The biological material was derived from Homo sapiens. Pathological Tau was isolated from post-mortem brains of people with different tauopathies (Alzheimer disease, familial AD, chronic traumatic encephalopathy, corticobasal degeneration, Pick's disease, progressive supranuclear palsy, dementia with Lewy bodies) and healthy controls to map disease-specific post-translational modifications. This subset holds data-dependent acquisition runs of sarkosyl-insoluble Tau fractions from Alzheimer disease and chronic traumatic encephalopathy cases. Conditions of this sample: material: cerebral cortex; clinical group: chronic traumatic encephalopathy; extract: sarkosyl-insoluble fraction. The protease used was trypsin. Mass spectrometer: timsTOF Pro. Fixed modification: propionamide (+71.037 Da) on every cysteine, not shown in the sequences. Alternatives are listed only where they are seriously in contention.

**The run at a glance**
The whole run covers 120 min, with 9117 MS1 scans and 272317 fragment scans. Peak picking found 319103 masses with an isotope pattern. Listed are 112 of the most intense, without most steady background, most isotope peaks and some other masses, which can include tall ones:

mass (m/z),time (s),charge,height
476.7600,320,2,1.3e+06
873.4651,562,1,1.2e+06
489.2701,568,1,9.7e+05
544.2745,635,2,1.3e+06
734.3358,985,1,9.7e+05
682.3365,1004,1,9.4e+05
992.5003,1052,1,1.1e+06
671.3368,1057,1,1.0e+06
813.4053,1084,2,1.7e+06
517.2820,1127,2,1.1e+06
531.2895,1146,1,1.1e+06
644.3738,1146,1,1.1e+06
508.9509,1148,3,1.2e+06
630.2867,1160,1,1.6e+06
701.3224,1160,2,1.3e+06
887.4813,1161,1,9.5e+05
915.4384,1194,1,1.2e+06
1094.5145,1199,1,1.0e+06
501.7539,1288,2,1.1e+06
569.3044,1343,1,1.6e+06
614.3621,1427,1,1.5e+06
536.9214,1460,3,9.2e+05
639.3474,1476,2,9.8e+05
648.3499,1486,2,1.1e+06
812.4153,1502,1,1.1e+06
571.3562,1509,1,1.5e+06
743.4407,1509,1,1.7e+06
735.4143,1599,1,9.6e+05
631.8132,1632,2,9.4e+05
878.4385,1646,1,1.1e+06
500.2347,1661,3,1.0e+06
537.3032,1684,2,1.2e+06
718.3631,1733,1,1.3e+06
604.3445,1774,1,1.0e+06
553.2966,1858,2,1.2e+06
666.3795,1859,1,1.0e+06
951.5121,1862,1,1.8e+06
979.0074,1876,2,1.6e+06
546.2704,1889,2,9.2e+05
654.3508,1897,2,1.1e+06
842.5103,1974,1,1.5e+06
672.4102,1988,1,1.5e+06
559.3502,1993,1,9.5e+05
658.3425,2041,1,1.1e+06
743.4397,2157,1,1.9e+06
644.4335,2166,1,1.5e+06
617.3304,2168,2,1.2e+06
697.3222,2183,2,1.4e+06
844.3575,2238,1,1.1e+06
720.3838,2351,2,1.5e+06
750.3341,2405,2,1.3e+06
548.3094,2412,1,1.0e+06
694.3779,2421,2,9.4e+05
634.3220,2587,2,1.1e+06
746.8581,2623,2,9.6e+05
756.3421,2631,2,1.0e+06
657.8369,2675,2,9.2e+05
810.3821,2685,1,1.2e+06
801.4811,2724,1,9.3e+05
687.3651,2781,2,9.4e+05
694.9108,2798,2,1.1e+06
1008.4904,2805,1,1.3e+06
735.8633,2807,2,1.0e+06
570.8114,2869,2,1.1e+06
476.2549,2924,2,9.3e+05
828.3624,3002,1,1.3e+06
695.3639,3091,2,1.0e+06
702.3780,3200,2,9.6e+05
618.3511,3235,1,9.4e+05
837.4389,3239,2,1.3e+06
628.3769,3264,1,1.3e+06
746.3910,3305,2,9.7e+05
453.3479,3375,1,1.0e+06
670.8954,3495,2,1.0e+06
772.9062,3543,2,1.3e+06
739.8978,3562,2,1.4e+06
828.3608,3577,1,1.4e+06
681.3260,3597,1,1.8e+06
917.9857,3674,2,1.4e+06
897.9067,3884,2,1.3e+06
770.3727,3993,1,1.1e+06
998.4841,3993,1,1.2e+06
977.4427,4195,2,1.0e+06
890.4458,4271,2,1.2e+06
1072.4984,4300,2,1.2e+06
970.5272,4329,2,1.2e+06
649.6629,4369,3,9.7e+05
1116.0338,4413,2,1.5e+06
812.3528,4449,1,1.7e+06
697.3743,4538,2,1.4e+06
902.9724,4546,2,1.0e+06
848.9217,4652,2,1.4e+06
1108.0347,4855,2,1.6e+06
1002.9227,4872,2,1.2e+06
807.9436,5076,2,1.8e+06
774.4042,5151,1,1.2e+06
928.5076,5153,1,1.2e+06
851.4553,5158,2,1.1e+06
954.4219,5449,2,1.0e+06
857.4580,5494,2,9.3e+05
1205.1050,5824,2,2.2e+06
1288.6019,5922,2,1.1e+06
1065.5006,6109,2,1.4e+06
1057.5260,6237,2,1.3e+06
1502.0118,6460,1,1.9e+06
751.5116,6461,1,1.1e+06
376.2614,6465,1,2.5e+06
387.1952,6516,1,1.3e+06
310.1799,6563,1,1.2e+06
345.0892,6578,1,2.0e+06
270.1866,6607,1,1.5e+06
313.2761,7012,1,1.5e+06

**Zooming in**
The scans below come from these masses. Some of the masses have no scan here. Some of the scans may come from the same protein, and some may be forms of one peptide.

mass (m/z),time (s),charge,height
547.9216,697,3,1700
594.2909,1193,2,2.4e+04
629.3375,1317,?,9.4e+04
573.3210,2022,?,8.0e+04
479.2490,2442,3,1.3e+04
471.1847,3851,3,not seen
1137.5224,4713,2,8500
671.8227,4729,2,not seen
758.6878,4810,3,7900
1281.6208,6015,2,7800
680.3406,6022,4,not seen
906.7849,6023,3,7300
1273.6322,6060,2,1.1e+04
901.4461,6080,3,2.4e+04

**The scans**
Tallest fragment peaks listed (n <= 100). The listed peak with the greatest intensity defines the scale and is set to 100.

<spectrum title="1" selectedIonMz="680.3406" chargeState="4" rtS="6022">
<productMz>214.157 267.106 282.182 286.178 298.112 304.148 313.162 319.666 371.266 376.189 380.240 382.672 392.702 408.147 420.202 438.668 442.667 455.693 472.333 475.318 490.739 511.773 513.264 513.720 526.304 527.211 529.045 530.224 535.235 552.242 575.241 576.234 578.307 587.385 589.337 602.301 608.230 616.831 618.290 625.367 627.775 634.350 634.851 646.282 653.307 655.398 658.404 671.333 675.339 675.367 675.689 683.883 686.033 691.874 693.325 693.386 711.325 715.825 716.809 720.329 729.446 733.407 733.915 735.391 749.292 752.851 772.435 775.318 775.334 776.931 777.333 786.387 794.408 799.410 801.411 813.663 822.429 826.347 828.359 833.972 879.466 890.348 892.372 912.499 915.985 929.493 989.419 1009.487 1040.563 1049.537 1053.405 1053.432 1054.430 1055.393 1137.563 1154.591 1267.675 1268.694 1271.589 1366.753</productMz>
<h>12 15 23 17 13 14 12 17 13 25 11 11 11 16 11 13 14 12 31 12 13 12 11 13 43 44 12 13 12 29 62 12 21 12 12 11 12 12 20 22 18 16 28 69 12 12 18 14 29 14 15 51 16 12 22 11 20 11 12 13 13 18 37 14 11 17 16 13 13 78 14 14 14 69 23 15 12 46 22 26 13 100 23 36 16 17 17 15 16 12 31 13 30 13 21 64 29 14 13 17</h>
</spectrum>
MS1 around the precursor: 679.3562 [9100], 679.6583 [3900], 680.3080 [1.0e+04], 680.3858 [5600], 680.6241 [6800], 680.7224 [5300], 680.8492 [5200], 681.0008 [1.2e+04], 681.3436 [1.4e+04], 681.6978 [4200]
Rank 1: RM[Oxidation]PCAEDYLSVVLNQLCVLHEK
Confidence: 0.99
From: Albumin (ALB, P02768)
Peaks accounted for: 526.304: y4+, 625.367: y5+, 799.410: y6+, 912.499: y7+, 1040.563: y8+, 1154.591: y9+, 1267.675: y10+, 634.350: y10++, 1366.753: y11+, 683.883: y11++, 733.407: y12++, 776.931: y13++, 304.148: b2+, 575.241: b4+, 646.282: b5+, 775.318: b6+, 890.348: b7+, 1053.405: b8+, 527.211: b8++, 511.773: y8-H2O++, 1137.563: y9-NH3+, 675.367: y11-NH3++, 711.325: b6-CH4SO+, 826.347: b7-CH4SO+, 989.419: b8-CH4SO+, 618.290: a5+, 286.178: internal-SVV

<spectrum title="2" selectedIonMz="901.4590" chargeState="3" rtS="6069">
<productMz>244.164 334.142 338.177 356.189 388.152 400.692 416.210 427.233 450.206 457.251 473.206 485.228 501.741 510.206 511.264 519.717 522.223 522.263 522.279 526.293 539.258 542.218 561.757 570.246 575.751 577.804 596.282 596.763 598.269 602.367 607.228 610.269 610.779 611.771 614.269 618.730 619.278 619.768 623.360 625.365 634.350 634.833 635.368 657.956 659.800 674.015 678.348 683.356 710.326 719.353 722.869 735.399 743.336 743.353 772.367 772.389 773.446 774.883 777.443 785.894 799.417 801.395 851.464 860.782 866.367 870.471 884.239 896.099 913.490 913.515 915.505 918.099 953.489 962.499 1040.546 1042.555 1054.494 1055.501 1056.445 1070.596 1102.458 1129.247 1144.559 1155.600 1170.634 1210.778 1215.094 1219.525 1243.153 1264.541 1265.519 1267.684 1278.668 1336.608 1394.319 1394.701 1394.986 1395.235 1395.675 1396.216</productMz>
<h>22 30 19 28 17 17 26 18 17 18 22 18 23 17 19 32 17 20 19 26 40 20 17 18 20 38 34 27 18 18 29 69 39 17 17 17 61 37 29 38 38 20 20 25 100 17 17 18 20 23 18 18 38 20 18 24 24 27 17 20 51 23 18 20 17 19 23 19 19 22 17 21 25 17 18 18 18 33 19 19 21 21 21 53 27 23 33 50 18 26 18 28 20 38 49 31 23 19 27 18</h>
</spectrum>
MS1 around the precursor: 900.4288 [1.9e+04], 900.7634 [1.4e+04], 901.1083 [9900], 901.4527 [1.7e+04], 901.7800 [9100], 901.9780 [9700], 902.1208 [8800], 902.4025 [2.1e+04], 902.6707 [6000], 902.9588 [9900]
Relative to scan 1, this peptide measures about 15.98 Da lighter. Shared peaks include scan 1's y4+, y5+, y6+, y8+, y10+ and y10++.
Rank 1: RMPCAEDYLSVVLNQLCVLHEK
Confidence: 0.90
From: Albumin (ALB, P02768)
Peaks accounted for: 526.293: y4+, 625.365: y5+, 799.417: y6+, 1040.546: y8+, 577.804: y9++, 1267.684: y10+, 634.350: y10++, 575.751: b9++, 619.278: b10++, 1336.608: b11+, 774.883: b13++, 542.218: b4-NH3+, 510.206: b8-H2O++, 1219.525: b10-H2O+, 610.269: b10-H2O++, 659.800: b11-H2O++

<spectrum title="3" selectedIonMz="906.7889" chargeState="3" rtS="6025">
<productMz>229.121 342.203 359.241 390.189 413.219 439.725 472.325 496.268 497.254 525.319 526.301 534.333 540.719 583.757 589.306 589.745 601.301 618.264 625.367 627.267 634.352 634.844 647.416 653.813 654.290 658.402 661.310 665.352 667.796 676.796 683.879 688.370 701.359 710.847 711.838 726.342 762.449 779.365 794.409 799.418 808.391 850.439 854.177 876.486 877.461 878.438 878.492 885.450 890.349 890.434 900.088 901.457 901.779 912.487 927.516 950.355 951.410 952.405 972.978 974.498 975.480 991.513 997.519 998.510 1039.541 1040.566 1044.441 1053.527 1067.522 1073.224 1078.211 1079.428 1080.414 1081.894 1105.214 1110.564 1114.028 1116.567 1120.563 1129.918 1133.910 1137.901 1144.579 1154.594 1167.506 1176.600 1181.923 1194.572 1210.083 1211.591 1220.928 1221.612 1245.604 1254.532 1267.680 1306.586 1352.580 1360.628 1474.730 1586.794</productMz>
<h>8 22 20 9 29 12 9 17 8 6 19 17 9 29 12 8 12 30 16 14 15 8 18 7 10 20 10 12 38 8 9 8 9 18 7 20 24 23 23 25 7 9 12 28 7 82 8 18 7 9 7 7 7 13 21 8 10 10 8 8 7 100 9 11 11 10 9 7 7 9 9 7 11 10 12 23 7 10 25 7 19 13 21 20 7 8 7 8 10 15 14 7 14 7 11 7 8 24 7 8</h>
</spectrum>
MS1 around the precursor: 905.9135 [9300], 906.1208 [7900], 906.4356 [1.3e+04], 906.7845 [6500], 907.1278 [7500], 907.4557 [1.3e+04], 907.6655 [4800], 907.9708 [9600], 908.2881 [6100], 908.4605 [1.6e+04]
The same neutral mass as scan 1, at another charge and at about the same time. The peaks in common include that scan's y5+, y6+, y7+, y8+, y9+, y10+, y10++ and y11++.
Rank 1: RM[Oxidation]PCAEDYLSVVLNQLCVLHEK
Confidence: 0.99
From: Albumin (ALB, P02768)
Peaks accounted for: 413.219: y3+, 526.301: y4+, 625.367: y5+, 799.418: y6+, 912.487: y7+, 1040.566: y8+, 1154.594: y9+, 1267.680: y10+, 634.352: y10++, 683.879: y11++, 890.349: b7+, 583.757: b9++, 627.267: b10++, 1352.580: b11+, 676.796: b11++, 726.342: b12++, 618.264: b10-H2O++, 667.796: b11-H2O++, 1144.579: b19-H2O++, 885.450: precursor-CH4SO+++

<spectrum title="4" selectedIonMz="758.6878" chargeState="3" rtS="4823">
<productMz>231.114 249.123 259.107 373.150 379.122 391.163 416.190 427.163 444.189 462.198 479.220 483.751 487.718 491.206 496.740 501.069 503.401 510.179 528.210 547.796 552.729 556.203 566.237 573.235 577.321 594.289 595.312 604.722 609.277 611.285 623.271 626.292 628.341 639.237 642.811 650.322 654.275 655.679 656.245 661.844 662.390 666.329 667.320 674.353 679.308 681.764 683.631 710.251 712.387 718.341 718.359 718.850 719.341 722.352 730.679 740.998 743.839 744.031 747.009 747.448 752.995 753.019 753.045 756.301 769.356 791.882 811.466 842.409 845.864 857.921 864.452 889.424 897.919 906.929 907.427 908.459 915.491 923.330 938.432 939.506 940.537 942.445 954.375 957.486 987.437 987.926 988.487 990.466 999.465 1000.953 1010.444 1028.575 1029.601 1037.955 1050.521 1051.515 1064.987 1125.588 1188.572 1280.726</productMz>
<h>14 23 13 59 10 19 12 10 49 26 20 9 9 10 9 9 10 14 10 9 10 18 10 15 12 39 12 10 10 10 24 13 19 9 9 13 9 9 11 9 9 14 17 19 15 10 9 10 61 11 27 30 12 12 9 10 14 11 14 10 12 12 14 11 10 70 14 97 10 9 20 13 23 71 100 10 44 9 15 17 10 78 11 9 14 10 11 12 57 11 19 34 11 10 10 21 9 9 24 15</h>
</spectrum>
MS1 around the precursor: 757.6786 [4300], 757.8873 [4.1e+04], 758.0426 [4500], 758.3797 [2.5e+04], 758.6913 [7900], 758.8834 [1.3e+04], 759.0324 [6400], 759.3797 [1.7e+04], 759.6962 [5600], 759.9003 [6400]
Rank 1: EFNAETFTFHADICTLSEK
Confidence: 0.99
From: Albumin (ALB, P02768)
Peaks accounted for: 577.321: y5+, 864.452: y7+, 1050.521: y9+, 594.289: y10++, 718.341: y12++, 791.882: y13++, 842.409: y14++, 906.929: y15++, 942.445: y16++, 999.465: y17++, 391.163: b3+, 462.198: b4+, 897.919: y15-H2O++, 990.466: y17-H2O++, 259.107: b2-H2O+, 373.150: b3-H2O+, 444.189: b4-H2O+, 573.235: b5-H2O+, 249.123: a2+, 753.019: precursor-NH3+++, 907.427: y15++ M+1

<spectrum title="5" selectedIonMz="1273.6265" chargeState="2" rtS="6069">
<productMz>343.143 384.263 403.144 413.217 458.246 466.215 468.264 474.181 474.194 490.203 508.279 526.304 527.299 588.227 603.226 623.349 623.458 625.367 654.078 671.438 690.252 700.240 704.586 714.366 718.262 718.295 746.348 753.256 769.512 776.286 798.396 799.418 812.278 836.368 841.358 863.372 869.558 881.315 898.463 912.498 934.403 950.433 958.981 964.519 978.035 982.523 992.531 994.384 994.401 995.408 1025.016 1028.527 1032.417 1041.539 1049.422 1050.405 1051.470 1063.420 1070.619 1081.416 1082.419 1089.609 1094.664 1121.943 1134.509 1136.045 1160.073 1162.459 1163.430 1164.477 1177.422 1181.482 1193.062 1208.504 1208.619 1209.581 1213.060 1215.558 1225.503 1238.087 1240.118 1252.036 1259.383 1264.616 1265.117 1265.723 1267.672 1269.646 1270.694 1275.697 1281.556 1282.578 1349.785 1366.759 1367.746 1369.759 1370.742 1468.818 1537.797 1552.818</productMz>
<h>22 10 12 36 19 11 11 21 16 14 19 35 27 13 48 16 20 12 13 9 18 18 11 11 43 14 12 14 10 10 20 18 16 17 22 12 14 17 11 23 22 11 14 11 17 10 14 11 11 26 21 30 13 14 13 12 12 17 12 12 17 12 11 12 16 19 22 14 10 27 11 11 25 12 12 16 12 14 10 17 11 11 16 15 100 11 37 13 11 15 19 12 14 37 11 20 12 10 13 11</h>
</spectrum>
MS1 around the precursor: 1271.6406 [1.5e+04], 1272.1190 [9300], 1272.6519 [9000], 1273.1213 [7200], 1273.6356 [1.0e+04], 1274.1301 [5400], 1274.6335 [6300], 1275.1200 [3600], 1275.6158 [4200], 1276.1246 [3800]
Compared with scan 2, the neutral mass is about 156.12 Da lighter. The peaks in common include that scan's y4+, y5+, y6+ and y10+.
Rank 1: MPCAEDYLSVVLNQLCVLHEK
Confidence: 0.99
From: Albumin (ALB, P02768)
Peaks accounted for: 413.217: y3+, 526.304: y4+, 625.367: y5+, 799.418: y6+, 912.498: y7+, 1267.672: y10+, 1366.759: y11+, 403.144: b3+, 474.181: b4+, 603.226: b5+, 718.262: b6+, 881.315: b7+, 994.401: b8+, 1081.416: b9+, 1136.045: b19++, 508.279: y4-H2O+, 1028.527: y17-NH3++, 700.240: b6-H2O+, 1063.420: b9-H2O+, 1264.616: precursor-H2O++, 1265.117: precursor-NH3++, 343.143: internal-PCA

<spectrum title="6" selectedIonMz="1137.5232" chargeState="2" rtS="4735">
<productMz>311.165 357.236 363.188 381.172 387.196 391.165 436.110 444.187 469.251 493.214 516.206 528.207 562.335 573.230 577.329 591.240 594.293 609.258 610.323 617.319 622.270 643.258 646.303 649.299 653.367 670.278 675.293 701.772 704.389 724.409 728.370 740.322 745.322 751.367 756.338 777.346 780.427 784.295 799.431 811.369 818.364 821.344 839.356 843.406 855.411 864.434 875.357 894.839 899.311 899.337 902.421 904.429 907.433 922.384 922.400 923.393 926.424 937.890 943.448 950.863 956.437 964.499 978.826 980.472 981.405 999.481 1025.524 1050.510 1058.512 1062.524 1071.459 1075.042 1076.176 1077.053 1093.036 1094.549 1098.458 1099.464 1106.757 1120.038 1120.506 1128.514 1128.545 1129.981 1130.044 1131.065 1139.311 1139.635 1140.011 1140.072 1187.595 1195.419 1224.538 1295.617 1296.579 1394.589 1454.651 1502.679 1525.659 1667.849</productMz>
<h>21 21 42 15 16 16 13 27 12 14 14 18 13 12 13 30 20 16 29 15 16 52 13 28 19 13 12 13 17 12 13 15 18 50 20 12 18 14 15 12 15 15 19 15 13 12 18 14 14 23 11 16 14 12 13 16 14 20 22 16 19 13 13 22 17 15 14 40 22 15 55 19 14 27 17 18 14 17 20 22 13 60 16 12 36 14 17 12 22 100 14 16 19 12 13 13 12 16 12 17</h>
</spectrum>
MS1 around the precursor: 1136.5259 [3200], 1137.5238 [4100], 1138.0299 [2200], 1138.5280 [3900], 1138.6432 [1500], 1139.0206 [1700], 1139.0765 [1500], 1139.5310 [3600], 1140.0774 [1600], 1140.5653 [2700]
The same neutral mass as scan 4, in a different charge state. Recurring here: that scan's b3+, y5+, y7+, y9+, y10++ and y17++.
Rank 1: EFNAETFTFHADICTLSEK
Confidence: 0.99
From: Albumin (ALB, P02768)
Peaks accounted for: 363.188: y3+, 577.329: y5+, 751.367: y6+, 864.434: y7+, 1050.510: y9+, 1187.595: y10+, 594.293: y10++, 999.481: y17++, 391.165: b3+, 591.240: b5+, 839.356: b7+, 1224.538: b10+, 956.437: b16++, 444.187: b4-H2O+, 573.230: b5-H2O+, 821.344: b7-H2O+, 922.400: b8-H2O+, 923.393: b8-NH3+, 811.369: a7+, 1128.514: precursor-H2O++

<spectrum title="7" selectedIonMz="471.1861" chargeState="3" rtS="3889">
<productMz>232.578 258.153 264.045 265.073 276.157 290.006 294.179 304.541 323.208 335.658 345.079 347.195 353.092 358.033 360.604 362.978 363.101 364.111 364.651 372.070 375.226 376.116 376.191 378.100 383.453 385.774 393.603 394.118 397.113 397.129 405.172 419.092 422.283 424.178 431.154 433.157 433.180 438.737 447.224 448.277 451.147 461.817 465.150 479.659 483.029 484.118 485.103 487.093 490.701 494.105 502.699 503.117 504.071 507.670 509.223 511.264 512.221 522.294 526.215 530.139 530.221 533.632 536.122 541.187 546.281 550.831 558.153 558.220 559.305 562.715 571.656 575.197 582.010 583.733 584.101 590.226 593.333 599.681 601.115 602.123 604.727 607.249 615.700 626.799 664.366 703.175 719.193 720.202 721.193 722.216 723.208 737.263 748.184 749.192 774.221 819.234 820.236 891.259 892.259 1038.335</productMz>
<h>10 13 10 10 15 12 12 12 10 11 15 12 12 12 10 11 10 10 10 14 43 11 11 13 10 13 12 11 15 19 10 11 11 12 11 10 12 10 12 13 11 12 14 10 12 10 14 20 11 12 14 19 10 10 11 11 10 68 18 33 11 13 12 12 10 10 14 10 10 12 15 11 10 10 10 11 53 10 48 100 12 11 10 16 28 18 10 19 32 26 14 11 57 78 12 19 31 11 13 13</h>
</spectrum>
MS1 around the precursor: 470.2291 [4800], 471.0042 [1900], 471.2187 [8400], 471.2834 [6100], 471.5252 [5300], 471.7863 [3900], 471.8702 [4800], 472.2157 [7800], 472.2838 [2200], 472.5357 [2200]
Rank 1: AVM[Oxidation]DDFAAFVEK and an iron(III) ion in place of three protons (+52.911 Da), position not fixed by the fragments
Confidence: 0.90
From: Albumin (ALB, P02768)
Peaks accounted for: 276.157: y2+, 375.226: y3+, 522.294: y4+, 593.333: y5+, 664.366: y6+, 433.180: b4+, 601.115: b5+, 748.184: b6+, 819.234: b7+, 376.191: internal-FVE, 447.224: internal-AFVE

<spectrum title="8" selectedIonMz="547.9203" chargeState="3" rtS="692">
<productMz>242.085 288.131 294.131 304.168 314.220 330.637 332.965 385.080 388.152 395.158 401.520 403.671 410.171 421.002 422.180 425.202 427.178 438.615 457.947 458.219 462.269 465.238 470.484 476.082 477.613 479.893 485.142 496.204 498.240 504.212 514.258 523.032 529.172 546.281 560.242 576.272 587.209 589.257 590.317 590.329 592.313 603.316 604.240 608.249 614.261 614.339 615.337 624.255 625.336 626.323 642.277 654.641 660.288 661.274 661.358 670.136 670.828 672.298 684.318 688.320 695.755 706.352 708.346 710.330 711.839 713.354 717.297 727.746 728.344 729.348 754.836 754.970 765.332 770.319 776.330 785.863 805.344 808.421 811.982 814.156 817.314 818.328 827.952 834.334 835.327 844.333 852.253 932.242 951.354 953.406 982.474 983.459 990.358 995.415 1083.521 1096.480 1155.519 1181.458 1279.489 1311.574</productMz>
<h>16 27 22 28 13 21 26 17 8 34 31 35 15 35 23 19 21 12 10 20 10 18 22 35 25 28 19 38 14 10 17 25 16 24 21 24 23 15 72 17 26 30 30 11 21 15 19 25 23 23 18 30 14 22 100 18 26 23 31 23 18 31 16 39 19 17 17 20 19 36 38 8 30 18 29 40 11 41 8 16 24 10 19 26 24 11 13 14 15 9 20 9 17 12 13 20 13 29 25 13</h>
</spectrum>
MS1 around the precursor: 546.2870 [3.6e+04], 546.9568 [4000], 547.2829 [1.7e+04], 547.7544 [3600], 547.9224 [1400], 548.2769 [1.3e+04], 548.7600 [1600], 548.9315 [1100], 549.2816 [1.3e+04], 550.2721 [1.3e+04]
Rank 1: ADDKETCFAEEGKK
Confidence: 0.99
From: Albumin (ALB, P02768)
Peaks accounted for: 590.317: y5+, 661.358: y6+, 808.421: y7+, 982.474: y8+, 1083.521: y9+, 670.828: y11++, 728.344: y12++, 785.863: y13++, 660.288: b6+, 834.334: b7+, 314.220: y3-H2O+, 642.277: b6-H2O+, 817.314: b7-NH3+

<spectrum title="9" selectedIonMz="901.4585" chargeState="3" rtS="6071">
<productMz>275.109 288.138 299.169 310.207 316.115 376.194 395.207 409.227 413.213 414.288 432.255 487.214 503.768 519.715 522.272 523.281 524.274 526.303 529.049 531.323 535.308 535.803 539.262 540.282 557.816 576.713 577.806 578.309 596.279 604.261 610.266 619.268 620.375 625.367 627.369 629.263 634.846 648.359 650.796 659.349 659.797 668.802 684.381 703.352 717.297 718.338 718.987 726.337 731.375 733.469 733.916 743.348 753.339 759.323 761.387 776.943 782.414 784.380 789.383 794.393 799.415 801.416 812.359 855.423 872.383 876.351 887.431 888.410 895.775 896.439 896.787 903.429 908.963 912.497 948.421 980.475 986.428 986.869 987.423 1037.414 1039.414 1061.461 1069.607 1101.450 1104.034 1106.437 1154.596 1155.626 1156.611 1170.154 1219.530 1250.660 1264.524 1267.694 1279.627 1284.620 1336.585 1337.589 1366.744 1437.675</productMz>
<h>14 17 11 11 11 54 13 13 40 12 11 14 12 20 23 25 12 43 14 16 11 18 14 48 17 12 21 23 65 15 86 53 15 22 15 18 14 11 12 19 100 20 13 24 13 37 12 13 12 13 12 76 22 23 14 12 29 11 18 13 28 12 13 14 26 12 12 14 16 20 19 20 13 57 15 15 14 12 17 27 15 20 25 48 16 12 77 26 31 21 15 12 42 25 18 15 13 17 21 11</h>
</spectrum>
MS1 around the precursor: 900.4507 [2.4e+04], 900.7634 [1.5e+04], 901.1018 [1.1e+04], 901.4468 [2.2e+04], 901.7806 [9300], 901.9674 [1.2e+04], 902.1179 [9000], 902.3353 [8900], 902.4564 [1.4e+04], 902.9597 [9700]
Same precursor as scan 2 and at about the same time. The peaks in common include scan 2's b10++, b11+, y4+, y5+, y6+, y9++ and y10+.
Rank 1: RMPCAEDYLSVVLNQLCVLHEK
Confidence: 0.99
From: Albumin (ALB, P02768)
Peaks accounted for: 413.213: y3+, 526.303: y4+, 625.367: y5+, 799.415: y6+, 912.497: y7+, 1154.596: y9+, 577.806: y9++, 1267.694: y10+, 1366.744: y11+, 776.943: y13++, 759.323: b6+, 1037.414: b8+, 619.268: b10++, 1336.585: b11+, 668.802: b11++, 718.338: b12++, 395.207: y3-H2O+, 1250.660: y10-NH3+, 1219.530: b10-H2O+, 610.266: b10-H2O++, 659.797: b11-H2O++, 887.431: b15-NH3++, 895.775: precursor-NH3+++, 316.115: internal-AED, 578.309: y9++ M+1, 1337.589: b11+ M+1

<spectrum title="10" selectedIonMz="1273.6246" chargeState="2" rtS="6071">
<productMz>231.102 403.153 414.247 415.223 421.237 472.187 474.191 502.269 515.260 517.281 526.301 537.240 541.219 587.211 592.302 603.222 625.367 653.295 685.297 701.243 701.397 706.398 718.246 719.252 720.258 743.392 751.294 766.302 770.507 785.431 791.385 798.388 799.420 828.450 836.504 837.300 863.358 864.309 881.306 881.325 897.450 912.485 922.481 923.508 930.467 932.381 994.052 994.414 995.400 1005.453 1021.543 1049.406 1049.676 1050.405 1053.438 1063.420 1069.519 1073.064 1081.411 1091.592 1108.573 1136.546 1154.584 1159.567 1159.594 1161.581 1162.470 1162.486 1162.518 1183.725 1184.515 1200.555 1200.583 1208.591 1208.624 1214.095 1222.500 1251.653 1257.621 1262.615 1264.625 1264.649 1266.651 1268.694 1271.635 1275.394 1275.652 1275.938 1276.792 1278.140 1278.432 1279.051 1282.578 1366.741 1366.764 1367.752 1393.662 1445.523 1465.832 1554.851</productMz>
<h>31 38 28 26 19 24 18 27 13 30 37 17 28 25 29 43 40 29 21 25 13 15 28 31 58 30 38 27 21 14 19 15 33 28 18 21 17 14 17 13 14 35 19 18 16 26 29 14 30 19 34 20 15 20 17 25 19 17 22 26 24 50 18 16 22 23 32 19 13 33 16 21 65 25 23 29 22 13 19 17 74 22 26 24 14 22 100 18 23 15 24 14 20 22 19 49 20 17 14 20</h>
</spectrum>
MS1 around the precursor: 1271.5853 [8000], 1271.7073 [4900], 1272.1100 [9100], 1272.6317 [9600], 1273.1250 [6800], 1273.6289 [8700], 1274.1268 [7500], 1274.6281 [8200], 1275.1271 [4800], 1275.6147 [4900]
Same precursor as scan 5 and at about the same time. The peaks in common include scan 5's b6+, b7+, b8+, y4+, y5+, y6+, y7+ and y11+.
Rank 1: MPCAEDYLSVVLNQLCVLHEK
Confidence: 0.99
From: Albumin (ALB, P02768)
Peaks accounted for: 526.301: y4+, 625.367: y5+, 799.420: y6+, 912.485: y7+, 1154.584: y9+, 1366.741: y11+, 1465.832: y12+, 1159.567: y19++, 403.153: b3+, 474.191: b4+, 603.222: b5+, 718.246: b6+, 881.325: b7+, 994.414: b8+, 1200.583: b20++, 1063.420: b9-H2O+, 1162.486: b10-H2O+, 1264.625: precursor-H2O++, 472.187: internal-PCAE, 587.211: internal-PCAED

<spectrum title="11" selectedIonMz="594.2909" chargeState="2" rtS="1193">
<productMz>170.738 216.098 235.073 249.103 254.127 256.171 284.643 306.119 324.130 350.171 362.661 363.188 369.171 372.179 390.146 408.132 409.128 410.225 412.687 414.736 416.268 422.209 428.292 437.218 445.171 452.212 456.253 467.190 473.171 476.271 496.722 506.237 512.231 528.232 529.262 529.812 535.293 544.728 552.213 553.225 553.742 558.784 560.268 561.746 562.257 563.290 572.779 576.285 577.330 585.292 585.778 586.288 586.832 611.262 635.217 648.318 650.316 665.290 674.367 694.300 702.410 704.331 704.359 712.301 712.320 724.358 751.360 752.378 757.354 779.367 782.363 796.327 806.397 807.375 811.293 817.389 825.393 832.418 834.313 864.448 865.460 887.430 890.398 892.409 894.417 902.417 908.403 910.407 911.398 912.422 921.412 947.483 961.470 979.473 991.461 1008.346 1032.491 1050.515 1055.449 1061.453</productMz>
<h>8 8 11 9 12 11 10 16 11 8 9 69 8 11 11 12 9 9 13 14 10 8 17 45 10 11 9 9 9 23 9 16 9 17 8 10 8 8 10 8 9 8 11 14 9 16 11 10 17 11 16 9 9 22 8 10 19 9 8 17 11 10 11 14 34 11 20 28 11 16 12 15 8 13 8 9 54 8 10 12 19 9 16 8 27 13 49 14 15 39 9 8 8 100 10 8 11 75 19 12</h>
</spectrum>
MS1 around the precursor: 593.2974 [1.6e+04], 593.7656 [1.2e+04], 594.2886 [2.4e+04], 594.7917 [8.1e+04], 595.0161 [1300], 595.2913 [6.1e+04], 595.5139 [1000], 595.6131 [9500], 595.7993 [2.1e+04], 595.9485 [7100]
Relative to scan 6, this peptide measures about 1086.46 Da lighter. Shared peaks include scan 6's y3+, y5+, y6+, y7+ and y9+.
Rank 1: HADICTLSEK
Confidence: 0.99
From: Albumin (ALB, P02768)
Peaks accounted for: 363.188: y3+, 476.271: y4+, 577.330: y5+, 751.360: y6+, 864.448: y7+, 979.473: y8+, 1050.515: y9+, 324.130: b3+, 437.218: b4+, 611.262: b5+, 712.301: b6+, 825.393: b7+, 912.422: b8+, 961.470: y8-H2O+, 1032.491: y9-H2O+, 306.119: b3-H2O+, 694.300: b6-H2O+, 807.375: b7-H2O+, 894.417: b8-H2O+, 512.231: b9-H2O++, 585.292: precursor-H2O++, 585.778: precursor-NH3++

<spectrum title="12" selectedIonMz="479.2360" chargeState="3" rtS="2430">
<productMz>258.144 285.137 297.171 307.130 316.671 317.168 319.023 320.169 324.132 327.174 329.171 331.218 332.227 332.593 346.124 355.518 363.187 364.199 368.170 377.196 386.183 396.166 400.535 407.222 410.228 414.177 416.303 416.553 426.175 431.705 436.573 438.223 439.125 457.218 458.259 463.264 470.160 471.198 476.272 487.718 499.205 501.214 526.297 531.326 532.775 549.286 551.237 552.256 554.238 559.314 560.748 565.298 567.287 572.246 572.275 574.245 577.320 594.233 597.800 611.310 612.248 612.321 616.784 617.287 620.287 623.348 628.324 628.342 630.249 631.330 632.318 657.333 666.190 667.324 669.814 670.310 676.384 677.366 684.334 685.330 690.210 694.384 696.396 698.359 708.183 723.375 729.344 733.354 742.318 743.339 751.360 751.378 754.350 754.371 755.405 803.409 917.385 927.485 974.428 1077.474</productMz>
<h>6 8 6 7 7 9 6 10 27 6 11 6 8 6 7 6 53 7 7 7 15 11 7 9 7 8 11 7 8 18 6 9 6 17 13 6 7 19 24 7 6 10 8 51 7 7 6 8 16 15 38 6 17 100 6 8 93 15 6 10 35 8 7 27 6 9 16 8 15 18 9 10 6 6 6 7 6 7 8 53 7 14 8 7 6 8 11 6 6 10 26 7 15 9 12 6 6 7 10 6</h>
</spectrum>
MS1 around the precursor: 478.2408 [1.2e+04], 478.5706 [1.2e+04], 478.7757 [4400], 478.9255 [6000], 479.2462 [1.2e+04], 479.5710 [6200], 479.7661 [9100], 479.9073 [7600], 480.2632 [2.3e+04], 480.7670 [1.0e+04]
Compared with scan 11, this peptide measures about 248.12 Da heavier. The peaks in common include that scan's y3+, y4+, y5+ and y6+. Shifted by that mass: that scan's b3+ to 572.246 (b5+ here), b4+ to 685.330 (b6+ here).
Rank 1: TFHADICTLSEK
Confidence: 0.99
From: Albumin (ALB, P02768)
Peaks accounted for: 363.187: y3+, 476.272: y4+, 577.320: y5+, 751.360: y6+, 386.183: b3+, 457.218: b4+, 572.246: b5+, 685.330: b6+, 258.144: y2-H2O+, 458.259: y4-H2O+, 559.314: y5-H2O+, 733.354: y6-H2O+, 368.170: b3-H2O+, 554.238: b5-H2O+, 667.324: b6-H2O+, 657.333: a6+, 324.132: internal-HAD, 471.198: internal-FHAD

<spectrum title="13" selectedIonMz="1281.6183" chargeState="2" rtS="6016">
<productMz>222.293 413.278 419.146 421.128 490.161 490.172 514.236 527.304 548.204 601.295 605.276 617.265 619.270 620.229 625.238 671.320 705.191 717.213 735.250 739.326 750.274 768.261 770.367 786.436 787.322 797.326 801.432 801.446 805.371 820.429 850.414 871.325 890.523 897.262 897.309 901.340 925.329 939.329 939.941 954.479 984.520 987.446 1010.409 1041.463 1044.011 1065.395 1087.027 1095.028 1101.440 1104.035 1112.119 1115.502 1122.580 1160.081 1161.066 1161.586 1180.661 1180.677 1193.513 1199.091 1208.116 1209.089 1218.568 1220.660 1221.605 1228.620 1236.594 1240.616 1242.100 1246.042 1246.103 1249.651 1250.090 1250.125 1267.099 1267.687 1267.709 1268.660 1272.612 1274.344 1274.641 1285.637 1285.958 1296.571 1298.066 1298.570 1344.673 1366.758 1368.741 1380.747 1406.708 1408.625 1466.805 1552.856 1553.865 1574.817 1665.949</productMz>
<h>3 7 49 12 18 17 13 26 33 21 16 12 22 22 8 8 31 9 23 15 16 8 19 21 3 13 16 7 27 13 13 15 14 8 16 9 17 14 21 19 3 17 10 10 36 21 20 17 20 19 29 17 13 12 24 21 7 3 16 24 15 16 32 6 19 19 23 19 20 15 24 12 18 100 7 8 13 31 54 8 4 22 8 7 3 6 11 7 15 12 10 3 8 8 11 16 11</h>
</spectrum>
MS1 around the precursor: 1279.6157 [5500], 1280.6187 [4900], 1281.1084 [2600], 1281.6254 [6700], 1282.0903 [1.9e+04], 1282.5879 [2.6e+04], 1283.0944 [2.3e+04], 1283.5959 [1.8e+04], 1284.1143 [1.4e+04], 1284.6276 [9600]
Relative to scan 5, the neutral mass is about 15.98 Da heavier. The peaks in common include that scan's y10+ and y11+. Shifted by that mass: that scan's b4+ to 490.172, b7+ to 897.309.
Rank 1: M[Oxidation]PCAEDYLSVVLNQLCVLHEK
Confidence: 0.90
From: Albumin (ALB, P02768)
Peaks accounted for: 1267.687: y10+, 1366.758: y11+, 1552.856: y13+, 1665.949: y14+, 1208.116: y20++, 419.146: b3+, 490.172: b4+, 897.309: b7+, 1010.409: b8+, 1408.625: b12+, 1249.651: y10-H2O+, 1199.091: y20-H2O++, 1272.612: precursor-H2O++, 1553.865: y13+ M+1

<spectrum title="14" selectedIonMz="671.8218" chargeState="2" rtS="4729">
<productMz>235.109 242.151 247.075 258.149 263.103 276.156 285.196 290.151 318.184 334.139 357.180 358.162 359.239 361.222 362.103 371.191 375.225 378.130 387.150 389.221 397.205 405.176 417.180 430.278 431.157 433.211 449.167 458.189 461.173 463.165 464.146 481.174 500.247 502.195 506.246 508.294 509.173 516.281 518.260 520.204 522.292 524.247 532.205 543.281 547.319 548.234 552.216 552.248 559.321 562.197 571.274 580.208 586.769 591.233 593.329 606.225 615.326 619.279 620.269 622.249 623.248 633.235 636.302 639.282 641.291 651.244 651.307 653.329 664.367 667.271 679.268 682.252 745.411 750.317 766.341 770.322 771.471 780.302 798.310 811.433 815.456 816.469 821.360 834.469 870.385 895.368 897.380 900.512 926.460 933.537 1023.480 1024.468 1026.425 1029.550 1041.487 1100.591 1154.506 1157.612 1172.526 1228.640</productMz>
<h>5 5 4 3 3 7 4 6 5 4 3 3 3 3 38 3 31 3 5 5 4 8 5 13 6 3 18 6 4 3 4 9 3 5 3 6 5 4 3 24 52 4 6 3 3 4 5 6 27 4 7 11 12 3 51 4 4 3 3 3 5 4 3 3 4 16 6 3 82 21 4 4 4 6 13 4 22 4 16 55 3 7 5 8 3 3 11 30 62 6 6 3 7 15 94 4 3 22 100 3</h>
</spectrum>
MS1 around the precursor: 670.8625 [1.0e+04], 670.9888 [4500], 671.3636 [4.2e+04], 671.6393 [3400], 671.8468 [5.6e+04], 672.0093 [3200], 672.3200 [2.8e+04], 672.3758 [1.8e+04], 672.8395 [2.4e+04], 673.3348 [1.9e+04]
Relative to scan 7, this peptide measures about 68.91 Da lighter. The peaks in common include scan 7's y2+, y3+, y4+, y5+ and y6+. Shifted by that mass: that scan's b5+ to 532.205, b6+ to 679.268, b7+ to 750.317.
Rank 1: AVMDDFAAFVEK
Confidence: 0.99
From: Albumin (ALB, P02768)
Peaks accounted for: 276.156: y2+, 375.225: y3+, 522.292: y4+, 593.329: y5+, 664.367: y6+, 811.433: y7+, 926.460: y8+, 1041.487: y9+, 1172.526: y10+, 586.769: y10++, 636.302: y11++, 417.180: b4+, 532.205: b5+, 679.268: b6+, 750.317: b7+, 821.360: b8+, 258.149: y2-H2O+, 1023.480: y9-H2O+, 1024.468: y9-NH3+, 1154.506: y10-H2O+, 235.109: internal-DF-CO, 247.075: internal-MD, 263.103: internal-DF, 290.151: internal-FAA, 334.139: internal-DFA, 362.103: internal-MDD, 378.130: internal-DDF, 389.221: internal-AAFV, 405.176: internal-DFAA, 449.167: internal-DDFA, 461.173: internal-VMDD, 509.173: internal-MDDF

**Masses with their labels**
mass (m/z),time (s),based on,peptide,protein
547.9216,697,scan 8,ADDKETCFAEEGKK,ALB
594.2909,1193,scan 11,HADICTLSEK,ALB
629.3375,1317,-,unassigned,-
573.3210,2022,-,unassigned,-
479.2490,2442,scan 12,TFHADICTLSEK,ALB
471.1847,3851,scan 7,AVM[Oxidation]DDFAAFVEK with an iron(III) ion in place of three protons (+52.911 Da) (unlocalised),ALB
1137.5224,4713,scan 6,EFNAETFTFHADICTLSEK,ALB
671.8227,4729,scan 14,AVMDDFAAFVEK,ALB
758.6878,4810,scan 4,EFNAETFTFHADICTLSEK,ALB
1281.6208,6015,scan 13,M[Oxidation]PCAEDYLSVVLNQLCVLHEK,ALB
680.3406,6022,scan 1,RM[Oxidation]PCAEDYLSVVLNQLCVLHEK,ALB
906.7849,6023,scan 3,RM[Oxidation]PCAEDYLSVVLNQLCVLHEK,ALB
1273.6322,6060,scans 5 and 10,MPCAEDYLSVVLNQLCVLHEK,ALB
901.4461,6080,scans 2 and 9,RMPCAEDYLSVVLNQLCVLHEK,ALB

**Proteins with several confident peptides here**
- Scans 1, 2, 3, 4, 5, 6, 7, 8, 9, 10, 11, 12, 13 and 14: 7 peptides of Albumin (ALB, P02768). These scans cover residues 469-490, 525-543, 570-581 and 585-598 of its 609 residues.